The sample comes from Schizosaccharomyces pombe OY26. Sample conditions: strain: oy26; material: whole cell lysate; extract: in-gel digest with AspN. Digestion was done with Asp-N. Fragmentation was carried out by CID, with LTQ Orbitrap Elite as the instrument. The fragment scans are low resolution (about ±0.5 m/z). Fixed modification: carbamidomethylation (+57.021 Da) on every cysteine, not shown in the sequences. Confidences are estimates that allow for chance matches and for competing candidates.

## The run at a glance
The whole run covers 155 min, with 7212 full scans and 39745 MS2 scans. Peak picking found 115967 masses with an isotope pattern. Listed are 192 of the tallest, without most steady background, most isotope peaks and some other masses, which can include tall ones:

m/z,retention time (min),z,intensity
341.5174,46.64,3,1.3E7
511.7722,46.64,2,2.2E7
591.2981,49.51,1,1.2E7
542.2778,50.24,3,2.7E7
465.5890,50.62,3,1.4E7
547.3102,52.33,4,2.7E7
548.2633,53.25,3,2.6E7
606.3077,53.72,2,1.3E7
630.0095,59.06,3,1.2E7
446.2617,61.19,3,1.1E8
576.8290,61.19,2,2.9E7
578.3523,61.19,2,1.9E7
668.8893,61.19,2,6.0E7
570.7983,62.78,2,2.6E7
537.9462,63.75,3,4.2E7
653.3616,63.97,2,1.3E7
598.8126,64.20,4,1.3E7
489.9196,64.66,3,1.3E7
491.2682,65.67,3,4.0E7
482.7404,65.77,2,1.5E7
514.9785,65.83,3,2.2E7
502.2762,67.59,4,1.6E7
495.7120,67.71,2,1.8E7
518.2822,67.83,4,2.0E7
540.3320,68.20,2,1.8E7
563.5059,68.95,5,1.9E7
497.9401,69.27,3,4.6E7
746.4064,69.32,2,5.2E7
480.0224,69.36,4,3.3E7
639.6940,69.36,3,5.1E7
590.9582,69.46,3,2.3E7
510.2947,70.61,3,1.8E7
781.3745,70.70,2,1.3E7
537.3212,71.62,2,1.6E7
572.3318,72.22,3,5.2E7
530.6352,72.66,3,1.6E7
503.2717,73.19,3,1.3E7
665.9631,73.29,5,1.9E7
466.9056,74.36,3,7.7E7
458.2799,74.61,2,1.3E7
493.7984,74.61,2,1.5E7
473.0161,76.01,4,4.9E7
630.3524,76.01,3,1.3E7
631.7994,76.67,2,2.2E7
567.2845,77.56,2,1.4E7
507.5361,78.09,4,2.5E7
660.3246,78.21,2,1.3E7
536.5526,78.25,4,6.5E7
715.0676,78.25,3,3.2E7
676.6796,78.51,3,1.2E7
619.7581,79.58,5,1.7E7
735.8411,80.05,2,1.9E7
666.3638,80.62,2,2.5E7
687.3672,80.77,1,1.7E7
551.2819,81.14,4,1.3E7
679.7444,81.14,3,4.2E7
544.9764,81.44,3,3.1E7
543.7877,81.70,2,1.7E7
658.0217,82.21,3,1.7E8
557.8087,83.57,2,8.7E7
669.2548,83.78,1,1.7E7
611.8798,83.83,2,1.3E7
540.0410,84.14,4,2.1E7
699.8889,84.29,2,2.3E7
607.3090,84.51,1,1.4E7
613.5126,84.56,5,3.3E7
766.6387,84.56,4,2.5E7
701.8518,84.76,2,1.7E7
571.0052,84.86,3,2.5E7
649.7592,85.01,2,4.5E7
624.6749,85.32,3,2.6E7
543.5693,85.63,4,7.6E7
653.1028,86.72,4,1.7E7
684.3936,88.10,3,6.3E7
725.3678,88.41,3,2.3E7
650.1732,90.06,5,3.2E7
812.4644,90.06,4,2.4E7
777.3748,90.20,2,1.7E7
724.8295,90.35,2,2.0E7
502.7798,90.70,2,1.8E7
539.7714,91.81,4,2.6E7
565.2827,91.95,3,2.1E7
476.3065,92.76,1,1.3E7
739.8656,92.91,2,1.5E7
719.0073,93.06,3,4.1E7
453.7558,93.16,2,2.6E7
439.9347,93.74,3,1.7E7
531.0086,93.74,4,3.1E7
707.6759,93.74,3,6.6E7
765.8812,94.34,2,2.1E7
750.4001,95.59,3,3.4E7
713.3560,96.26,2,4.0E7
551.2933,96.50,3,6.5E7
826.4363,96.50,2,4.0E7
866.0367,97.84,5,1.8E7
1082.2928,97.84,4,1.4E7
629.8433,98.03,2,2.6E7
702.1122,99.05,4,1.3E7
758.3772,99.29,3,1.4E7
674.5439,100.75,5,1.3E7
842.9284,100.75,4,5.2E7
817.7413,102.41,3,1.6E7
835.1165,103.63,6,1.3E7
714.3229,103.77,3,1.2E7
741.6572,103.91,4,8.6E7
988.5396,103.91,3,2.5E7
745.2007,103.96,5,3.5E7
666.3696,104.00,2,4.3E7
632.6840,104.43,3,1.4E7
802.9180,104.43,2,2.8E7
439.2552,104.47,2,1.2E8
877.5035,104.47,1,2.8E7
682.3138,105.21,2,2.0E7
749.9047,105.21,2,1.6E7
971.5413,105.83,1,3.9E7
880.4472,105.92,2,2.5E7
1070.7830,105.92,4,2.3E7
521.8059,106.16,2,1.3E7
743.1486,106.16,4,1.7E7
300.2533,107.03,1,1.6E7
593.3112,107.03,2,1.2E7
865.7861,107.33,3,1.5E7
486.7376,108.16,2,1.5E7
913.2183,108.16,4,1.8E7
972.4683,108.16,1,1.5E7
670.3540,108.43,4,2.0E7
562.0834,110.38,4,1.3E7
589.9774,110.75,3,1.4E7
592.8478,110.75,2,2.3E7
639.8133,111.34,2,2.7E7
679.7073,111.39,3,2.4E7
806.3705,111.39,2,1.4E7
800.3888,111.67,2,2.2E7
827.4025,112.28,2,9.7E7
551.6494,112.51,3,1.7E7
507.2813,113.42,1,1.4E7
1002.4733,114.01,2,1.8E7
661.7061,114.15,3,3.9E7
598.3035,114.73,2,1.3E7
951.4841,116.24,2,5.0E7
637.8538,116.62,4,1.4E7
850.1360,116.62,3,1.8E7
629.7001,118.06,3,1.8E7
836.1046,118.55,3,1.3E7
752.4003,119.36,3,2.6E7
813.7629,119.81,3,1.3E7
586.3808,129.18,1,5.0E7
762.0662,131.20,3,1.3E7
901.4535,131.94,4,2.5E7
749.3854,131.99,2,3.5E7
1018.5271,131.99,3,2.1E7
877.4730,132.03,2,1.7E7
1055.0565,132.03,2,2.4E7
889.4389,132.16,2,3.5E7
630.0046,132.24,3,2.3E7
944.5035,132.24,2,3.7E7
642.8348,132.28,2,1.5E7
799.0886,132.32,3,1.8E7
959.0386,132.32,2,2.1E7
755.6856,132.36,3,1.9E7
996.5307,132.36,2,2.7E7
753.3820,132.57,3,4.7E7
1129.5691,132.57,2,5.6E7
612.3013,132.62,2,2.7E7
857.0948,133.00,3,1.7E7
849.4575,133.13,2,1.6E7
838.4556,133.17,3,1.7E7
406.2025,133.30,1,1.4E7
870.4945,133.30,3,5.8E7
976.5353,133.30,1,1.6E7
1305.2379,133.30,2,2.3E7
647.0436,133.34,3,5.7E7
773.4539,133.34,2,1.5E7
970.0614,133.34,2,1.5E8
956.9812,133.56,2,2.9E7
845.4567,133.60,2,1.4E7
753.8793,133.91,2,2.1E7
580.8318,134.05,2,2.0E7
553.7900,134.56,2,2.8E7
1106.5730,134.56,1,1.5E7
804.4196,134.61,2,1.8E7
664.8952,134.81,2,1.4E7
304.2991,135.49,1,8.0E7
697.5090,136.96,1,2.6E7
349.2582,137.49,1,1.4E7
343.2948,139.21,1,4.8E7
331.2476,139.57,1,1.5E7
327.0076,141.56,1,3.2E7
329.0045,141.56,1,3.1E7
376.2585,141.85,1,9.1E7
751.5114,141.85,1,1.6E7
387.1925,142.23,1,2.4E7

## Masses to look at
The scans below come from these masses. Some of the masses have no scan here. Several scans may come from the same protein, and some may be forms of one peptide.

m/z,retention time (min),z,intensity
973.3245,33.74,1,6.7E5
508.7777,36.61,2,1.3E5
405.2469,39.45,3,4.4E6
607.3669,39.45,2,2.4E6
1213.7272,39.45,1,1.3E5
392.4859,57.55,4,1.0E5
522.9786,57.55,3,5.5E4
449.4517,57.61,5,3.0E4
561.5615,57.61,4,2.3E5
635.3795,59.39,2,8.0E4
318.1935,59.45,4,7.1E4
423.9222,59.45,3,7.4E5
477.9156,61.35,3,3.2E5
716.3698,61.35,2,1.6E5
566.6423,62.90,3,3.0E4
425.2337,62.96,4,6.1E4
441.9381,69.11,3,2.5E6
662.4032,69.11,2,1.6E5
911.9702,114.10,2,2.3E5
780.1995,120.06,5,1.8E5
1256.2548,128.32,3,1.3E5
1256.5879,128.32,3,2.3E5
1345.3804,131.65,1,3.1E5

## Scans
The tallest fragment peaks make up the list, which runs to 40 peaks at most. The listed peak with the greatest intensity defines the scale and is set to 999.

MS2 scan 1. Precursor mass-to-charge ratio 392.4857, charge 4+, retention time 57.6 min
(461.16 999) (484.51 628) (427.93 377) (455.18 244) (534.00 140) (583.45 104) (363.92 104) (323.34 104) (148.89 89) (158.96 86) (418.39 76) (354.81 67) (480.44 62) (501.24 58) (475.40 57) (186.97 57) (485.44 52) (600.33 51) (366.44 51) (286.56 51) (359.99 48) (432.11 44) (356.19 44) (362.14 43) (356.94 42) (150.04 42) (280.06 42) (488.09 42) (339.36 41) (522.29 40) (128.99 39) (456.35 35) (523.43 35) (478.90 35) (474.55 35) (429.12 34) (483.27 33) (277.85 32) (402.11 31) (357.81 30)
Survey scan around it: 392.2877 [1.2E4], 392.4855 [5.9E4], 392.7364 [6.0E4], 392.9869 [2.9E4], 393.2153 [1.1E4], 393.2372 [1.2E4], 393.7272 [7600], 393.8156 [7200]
Identified fragments: y12+++ 461.16; y8++ 484.51; y7++ 427.93; y12-H2O+++ 455.18; y9++ 534.00; y10++ 583.45; y8+++ 323.34; a2 158.96; b5 501.24; b2 186.97; b6 600.33; b5-H2O 483.27; b4 402.11
Best hit: DASKVVITKLHLDK, probability 0.99

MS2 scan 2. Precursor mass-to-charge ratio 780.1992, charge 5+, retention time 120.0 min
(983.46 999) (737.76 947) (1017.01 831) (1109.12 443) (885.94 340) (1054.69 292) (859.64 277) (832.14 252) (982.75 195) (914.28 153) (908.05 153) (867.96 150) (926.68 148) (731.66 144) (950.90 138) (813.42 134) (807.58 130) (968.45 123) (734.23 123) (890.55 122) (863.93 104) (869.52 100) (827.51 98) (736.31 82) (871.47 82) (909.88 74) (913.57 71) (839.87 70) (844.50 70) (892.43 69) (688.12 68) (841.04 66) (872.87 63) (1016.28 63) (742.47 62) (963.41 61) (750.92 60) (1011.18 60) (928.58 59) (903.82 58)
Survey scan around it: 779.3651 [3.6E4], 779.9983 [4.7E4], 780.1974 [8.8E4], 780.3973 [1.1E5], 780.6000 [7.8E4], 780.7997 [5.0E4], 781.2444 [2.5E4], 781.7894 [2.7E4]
Identified fragments: y25+++ 1017.01; y15++ 968.45; b6 736.31
Best hit: DEISQYITPEDSVLLEKLENIYVERFNEKEPR via the M+1 peak, probability 0.85 or something else, probability 0.15

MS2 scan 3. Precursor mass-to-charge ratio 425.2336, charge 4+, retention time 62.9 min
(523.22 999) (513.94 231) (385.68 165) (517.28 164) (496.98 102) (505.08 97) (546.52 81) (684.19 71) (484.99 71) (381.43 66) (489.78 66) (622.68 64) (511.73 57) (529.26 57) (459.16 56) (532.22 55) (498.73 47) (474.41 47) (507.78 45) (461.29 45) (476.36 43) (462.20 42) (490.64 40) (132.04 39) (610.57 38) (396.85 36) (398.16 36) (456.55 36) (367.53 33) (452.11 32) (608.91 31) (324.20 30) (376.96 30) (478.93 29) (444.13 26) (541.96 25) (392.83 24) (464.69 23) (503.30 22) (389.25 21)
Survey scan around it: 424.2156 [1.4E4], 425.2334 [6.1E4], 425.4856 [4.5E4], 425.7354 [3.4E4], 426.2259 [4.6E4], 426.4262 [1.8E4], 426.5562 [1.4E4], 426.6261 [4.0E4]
Identified fragments: b13+++ 523.22; b13-H2O+++ or b13-NH3+++ 517.28; y12+++ or b5-NH3 505.08; b9++ 546.52; b8++ 489.78; y4-H2O 461.29; y1 132.04; b3 324.20
Best hit: DAHPTYRHIKSLFL, probability 0.99

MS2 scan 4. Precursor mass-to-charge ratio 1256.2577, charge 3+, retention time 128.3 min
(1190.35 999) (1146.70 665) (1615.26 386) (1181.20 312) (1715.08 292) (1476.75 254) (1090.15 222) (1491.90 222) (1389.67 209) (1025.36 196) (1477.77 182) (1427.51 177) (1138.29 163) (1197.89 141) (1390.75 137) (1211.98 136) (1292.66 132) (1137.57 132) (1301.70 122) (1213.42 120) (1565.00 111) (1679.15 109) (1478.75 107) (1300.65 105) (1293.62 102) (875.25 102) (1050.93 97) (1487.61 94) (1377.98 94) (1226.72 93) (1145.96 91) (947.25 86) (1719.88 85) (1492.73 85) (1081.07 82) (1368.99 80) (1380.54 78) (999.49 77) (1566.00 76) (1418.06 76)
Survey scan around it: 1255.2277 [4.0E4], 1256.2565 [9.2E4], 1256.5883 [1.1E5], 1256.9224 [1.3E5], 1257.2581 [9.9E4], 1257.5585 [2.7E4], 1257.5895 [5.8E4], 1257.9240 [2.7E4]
Identified fragments: y13 1476.75; y12 1389.67; b19++ 1025.36; y13 13C 1477.77; b32+++ 1197.89; y12 13C 1390.75; y11 or b11 1292.66; b28++ 1565.00; b30++ or y31-H2O++ 1679.15; b15++ 875.25; b21++ 1145.96; b17++ 947.25
Best hit: DNYLKEACNAIKEAQGSGVELSPDYVEFVEAYSA, probability 0.60 or something else, probability 0.40

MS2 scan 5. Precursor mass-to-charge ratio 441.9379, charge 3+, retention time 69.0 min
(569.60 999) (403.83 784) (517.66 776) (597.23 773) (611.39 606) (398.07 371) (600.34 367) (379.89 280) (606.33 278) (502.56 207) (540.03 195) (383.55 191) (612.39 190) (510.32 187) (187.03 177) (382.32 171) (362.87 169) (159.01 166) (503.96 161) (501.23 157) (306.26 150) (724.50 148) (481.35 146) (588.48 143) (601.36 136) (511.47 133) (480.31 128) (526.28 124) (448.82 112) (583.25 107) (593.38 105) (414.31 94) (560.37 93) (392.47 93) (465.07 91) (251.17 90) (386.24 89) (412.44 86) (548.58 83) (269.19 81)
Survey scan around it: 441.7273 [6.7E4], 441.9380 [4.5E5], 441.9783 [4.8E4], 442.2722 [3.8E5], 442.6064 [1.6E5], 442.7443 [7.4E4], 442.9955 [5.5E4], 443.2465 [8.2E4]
Compared with scan 1, this peptide measures about 243.12 Da lighter. The peaks in common include scan 1's b2, b5 and b6. Shifted by that mass, divided by the ion's charge: scan 1's y7++ to 306.26 (y5++ here), y8++ to 362.87 (y6++ here), y9++ to 412.44 (y7++ here).
Identified fragments: y10++ 569.60; b11++ 597.23; y5 611.39; b6 600.34; y5 13C 612.39; y4 510.32; b2 187.03; y3 382.32; y6++ 362.87; a2 159.01; b5 501.23; y5++ 306.26; y6 724.50; b6 13C 601.36; y5-H2O 593.38; y2-H2O or b5++ 251.17; y7++ 412.44; y2 269.19
Best hit: DASKVVITKLHL, probability 0.99

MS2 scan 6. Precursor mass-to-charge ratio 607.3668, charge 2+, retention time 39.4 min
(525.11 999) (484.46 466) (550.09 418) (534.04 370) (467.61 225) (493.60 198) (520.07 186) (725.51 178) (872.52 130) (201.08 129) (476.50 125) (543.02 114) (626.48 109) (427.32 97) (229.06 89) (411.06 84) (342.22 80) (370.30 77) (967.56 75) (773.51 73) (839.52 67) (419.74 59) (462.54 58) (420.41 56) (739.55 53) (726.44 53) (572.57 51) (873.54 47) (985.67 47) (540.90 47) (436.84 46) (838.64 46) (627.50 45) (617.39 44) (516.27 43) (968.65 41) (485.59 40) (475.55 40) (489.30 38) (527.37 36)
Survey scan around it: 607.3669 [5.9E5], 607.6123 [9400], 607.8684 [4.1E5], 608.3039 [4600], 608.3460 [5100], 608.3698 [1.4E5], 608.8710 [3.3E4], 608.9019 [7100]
Identified fragments: b9++ or y9-H2O++ 484.46; y10++ 550.09; b10++ 534.04; y9++ 493.60; b6 725.51; y8 872.52; a2 201.08; b2 229.06; b3 342.22; y7 773.51; b8 839.52; b6 13C 726.44; y8 13C 873.54; y9 985.67; y10-H2O++ 540.90; y8++ 436.84; y6 617.39; y5 489.30
Best hit: DLIVRKGGKVE, probability 0.99

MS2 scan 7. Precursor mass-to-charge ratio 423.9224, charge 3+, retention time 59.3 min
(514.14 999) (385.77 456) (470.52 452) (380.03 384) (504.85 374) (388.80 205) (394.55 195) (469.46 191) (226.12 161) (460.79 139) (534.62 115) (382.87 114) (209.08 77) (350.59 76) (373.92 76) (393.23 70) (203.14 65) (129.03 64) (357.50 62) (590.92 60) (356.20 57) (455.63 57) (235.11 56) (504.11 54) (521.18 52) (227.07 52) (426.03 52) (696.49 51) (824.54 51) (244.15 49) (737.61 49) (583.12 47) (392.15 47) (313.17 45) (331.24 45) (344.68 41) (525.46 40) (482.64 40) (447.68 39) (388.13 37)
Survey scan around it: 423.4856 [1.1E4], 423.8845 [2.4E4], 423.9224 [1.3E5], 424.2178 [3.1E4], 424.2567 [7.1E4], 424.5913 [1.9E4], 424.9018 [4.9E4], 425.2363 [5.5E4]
Identified fragments: y9++ 514.14; y10+++ 385.77; y8++ or b8++ 470.52; y9-H2O++ 504.85; b10+++ 394.55; b2-H2O 226.12; b9++ 534.62; y2 203.14; b10++ 590.92; y7-H2O 824.54; b2 244.15
Best hit: DKSPERLLKLA, probability 0.99

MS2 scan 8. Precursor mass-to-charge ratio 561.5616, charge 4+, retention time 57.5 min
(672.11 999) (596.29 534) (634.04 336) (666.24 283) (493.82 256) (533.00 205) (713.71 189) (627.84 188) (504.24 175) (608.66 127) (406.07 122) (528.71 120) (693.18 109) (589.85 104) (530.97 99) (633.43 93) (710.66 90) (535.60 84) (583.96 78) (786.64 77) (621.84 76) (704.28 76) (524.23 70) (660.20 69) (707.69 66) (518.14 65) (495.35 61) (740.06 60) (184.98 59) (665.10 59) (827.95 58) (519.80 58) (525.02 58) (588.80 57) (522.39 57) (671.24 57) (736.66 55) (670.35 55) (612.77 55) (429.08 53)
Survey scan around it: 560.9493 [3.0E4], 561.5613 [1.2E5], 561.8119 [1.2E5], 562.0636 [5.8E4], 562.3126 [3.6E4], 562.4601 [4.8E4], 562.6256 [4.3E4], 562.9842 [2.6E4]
Identified fragments: y17+++ or b6 672.11; y15+++ 596.29; y10++ 608.66; y10+++ 406.07; b11-H2O++ 633.43; y13++ 786.64
Best hit: DDNLTLVKEVRIKEEKAKD, probability 0.90

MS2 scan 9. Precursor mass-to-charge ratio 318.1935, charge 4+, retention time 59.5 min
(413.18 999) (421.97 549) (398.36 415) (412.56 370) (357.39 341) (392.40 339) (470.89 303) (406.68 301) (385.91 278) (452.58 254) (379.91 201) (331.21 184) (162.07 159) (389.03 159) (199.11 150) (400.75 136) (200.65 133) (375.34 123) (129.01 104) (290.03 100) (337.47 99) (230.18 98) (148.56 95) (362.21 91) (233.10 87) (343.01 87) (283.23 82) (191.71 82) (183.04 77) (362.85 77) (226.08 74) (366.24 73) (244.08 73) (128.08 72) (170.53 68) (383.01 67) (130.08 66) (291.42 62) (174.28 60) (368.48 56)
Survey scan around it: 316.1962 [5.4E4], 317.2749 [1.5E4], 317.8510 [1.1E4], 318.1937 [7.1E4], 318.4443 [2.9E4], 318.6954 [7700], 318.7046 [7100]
Identified fragments: y7++ 421.97; y6++ or b6++ 357.39; y3 or b3 331.21; b2-H2O 226.08; b2 244.08
Best hit: DKSPERLLKLA, probability 0.95

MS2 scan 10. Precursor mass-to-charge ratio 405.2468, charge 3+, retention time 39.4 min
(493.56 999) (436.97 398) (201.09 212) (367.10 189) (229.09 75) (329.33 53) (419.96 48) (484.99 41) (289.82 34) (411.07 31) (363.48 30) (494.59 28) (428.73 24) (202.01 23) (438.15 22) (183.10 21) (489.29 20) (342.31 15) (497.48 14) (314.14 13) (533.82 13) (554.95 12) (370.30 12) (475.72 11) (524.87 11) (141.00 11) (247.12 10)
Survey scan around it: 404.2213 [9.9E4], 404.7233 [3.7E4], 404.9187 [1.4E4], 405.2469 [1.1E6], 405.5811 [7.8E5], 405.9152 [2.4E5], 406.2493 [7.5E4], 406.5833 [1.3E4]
Identified fragments: y9++ 493.56; y8++ 436.97; a2 201.09; y10+++ 367.10; y9+++ 329.33; b6++ 363.48
Best hit: DLIVRKGGKVE, probability 0.99

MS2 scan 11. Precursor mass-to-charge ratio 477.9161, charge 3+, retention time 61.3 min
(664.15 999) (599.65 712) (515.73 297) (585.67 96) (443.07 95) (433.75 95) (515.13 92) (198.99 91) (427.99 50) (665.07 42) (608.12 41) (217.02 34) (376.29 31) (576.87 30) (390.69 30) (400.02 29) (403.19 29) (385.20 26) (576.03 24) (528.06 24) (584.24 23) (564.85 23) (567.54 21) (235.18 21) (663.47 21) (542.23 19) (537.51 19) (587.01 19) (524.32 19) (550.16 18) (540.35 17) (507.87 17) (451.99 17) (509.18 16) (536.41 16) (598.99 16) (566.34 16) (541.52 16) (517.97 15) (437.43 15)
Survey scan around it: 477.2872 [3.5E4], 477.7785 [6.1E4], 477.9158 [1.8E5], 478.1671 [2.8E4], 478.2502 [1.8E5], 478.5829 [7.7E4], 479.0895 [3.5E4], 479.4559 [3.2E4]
Identified fragments: b11++ 664.15; b10++ 599.65; b8++ 515.73; y10++ 585.67; b11+++ or b7-NH3++ 443.07; y11-H2O+++ 433.75; y2-H2O 217.02; y4 403.19
Best hit: DFNIRRVQPAES, probability 0.90

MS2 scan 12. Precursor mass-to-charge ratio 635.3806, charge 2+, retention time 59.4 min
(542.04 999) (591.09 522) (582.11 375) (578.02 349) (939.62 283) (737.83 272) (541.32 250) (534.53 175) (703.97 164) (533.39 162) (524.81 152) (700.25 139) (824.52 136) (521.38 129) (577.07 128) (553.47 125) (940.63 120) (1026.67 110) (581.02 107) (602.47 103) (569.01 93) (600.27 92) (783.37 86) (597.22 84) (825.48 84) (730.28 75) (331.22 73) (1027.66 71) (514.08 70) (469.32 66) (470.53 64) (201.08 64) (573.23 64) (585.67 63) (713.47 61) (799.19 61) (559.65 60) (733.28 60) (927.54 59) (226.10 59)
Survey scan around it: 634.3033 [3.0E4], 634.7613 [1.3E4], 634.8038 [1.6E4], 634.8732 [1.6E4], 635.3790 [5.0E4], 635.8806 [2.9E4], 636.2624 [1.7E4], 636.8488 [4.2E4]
The same neutral mass as scan 7, at another charge and at about the same time. Recurring here: scan 7's b9++, b10++ and y9++.
Identified fragments: b10++ 591.09; b10-H2O++ 582.11; y10++ 578.02; y8 or b8 939.62; b9++ 534.53; y7-H2O 824.52; y9 1026.67; y10-H2O++ 569.01; y7-H2O 13C 825.48; y9 13C 1027.66; y9++ 514.08; b2-H2O 226.10
Best hit: DKSPERLLKLA, probability 0.99

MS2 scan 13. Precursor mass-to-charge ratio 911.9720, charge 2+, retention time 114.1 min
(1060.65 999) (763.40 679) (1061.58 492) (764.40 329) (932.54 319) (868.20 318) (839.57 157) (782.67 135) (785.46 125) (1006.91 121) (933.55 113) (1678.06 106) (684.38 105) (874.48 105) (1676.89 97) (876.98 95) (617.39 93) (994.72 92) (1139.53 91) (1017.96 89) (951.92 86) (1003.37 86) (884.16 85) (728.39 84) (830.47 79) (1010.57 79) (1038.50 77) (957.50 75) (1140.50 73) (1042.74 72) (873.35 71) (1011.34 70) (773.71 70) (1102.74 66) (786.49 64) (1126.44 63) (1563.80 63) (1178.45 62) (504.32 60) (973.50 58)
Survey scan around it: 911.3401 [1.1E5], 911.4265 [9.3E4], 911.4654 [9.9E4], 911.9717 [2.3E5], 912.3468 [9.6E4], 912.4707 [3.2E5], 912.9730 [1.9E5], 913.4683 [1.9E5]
Identified fragments: b9 1060.65; y6 763.40; b9 13C 1061.58; y6 13C 764.40; b8 932.54; b13++ 782.67; b7 785.46; b8 13C 933.55; b14 13C 1678.06; b6 684.38; y7-NH3 874.48; b14 1676.89; y9 1139.53; y8 1038.50; y9 13C 1140.50; b9-H2O 1042.74; y7-H2O 873.35; b7 13C 786.49; b13 1563.80
Best hit: DVRISLTFQPNEYLQ, probability 0.90

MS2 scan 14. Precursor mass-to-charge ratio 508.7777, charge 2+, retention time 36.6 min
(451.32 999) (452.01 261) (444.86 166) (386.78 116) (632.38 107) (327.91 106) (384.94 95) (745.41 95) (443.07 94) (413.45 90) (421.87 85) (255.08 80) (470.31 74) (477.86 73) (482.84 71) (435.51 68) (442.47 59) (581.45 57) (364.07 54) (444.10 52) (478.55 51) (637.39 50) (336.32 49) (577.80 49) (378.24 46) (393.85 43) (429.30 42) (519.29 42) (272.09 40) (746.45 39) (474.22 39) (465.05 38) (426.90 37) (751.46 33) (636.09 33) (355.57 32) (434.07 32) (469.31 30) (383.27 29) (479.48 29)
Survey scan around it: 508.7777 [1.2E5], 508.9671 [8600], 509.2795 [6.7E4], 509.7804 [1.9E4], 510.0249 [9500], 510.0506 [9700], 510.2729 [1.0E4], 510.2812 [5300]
Identified fragments: y7++ 451.32; y5 632.38; b5++ 327.91; b6++ or b3 384.94; y6 745.41; b2-NH3 255.08; b5-NH3 637.39; y4 519.29; b2 272.09; y6 13C 746.45; b6-NH3 751.46
Best hit: DRILRNTE, probability 0.99

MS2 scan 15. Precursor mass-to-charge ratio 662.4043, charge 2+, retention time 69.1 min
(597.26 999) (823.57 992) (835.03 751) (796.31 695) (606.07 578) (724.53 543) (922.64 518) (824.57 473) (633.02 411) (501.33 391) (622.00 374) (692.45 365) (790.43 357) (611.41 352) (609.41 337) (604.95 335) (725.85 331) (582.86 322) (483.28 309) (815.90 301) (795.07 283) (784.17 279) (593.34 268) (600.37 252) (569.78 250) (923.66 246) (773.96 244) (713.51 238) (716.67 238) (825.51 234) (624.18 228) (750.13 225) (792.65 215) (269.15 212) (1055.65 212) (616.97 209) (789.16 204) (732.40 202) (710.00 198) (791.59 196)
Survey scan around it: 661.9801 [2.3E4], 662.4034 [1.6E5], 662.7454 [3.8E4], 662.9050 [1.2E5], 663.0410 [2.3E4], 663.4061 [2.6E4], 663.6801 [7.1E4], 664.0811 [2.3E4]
The same neutral mass as scan 5, at another charge and at about the same time. Shared peaks include scan 5's b5, b6, y2, y5 and y6.
Identified fragments: y7 823.57; y6 724.53; y8 922.64; y7 13C 824.57; b5 501.33; y5 611.41; y11++ 604.95; b5-H2O 483.28; y5-H2O 593.34; b6 600.37; y8 13C 923.66; b7 713.51; y2 269.15; b10 1055.65
Best hit: DASKVVITKLHL, probability 0.99

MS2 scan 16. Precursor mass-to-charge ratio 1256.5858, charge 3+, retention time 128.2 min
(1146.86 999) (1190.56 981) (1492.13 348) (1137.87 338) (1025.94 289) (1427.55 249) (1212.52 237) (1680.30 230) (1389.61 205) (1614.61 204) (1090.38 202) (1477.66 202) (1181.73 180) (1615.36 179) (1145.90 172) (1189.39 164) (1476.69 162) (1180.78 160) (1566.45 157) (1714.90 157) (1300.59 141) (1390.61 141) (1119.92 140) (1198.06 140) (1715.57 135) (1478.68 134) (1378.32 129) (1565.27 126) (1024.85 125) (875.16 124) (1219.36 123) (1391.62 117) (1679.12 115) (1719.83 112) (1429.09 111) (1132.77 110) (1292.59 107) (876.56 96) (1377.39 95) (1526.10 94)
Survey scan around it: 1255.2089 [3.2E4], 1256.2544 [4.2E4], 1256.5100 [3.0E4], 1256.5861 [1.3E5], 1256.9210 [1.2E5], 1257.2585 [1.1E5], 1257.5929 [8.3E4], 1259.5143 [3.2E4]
Identified fragments: y12 1389.61; b29++ 1614.61; b9-H2O 1090.38; b21++ 1145.90; y13 1476.69; b22-H2O++ 1180.78; y12 13C 1390.61; y26-H2O++ 1378.32; b19++ 1024.85; b15++ 875.16; b30++ or y31-H2O++ 1679.12; y11 or b11 1292.59; b25++ 1377.39
Best hit: DNYLKEACNAIKEAQGSGVELSPDYVEFVEAYSA via the M+1 peak, probability 0.15 or DN[Deamidated]YLKEACNAIKEAQGSGVELSPDYVEFVEAYSA, probability 0.10 or DNYLKEACN[Deamidated]AIKEAQGSGVELSPDYVEFVEAYSA, probability 0.10 or DNYLKEACNAIKEAQ[Deamidated]GSGVELSPDYVEFVEAYSA, probability 0.10 or something else, probability 0.55

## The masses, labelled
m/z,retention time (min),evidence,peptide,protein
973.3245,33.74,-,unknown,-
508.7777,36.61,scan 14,DRILRNTE,nro1
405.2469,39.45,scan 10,DLIVRKGGKVE,rpl26
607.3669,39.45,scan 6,DLIVRKGGKVE,rpl26
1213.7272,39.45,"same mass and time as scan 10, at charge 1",DLIVRKGGKVE,rpl26
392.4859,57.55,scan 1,DASKVVITKLHLDK,rpl26
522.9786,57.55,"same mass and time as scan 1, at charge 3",DASKVVITKLHLDK,rpl26
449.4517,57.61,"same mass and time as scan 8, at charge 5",DDNLTLVKEVRIKEEKAKD,SPBC36B7.08c
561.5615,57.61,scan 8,DDNLTLVKEVRIKEEKAKD,SPBC36B7.08c
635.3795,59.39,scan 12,DKSPERLLKLA,nro1
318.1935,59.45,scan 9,DKSPERLLKLA,nro1
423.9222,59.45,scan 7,DKSPERLLKLA,nro1
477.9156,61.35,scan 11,DFNIRRVQPAES,SPAC926.08c
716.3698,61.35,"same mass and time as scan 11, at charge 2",DFNIRRVQPAES,SPAC926.08c
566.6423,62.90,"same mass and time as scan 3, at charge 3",DAHPTYRHIKSLFL,SPAC926.08c
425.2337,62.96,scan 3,DAHPTYRHIKSLFL,SPAC926.08c
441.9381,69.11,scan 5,DASKVVITKLHL,rpl26
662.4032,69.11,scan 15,DASKVVITKLHL,rpl26
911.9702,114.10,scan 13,DVRISLTFQPNEYLQ,SPBC36B7.08c
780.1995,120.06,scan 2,DEISQYITPEDSVLLEKLENIYVERFNEKEPR via the M+1 peak,SPBC36B7.08c
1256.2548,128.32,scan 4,DNYLKEACNAIKEAQGSGVELSPDYVEFVEAYSA (uncertain),"nro1, if the peptide is right"
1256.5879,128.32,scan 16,DNYLKEACNAIKEAQGSGVELSPDYVEFVEAYSA via the M+1 peak (only a guess),"nro1, if the peptide is right"
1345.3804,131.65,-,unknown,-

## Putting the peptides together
- Scans 1, 5, 6, 10 and 15: 3 peptides of Large ribosomal subunit protein uL24 (rpl26, P78946). These scans cover residues 99-112 and 116-126 of its 126 residues.
- Scans 2, 8 and 13: 3 peptides of Putative nucleosome assembly protein C36B7.08c (SPBC36B7.08c, Q9HGN2). These scans cover residues 59-124 of its 244 residues.
- Scans 3 and 11: 2 peptides of Ribosome production factor 2 homolog (SPAC926.08c, Q9UUG1). These scans cover residues 148-161 and 228-239 of its 317 residues.
- Scans 7, 9, 12 and 14: 2 peptides of Negative regulator of ofd1 (nro1, Q9USJ7). These scans cover residues 100-107 and 333-343 of its 393 residues. Scans 4 and 16 may belong here too.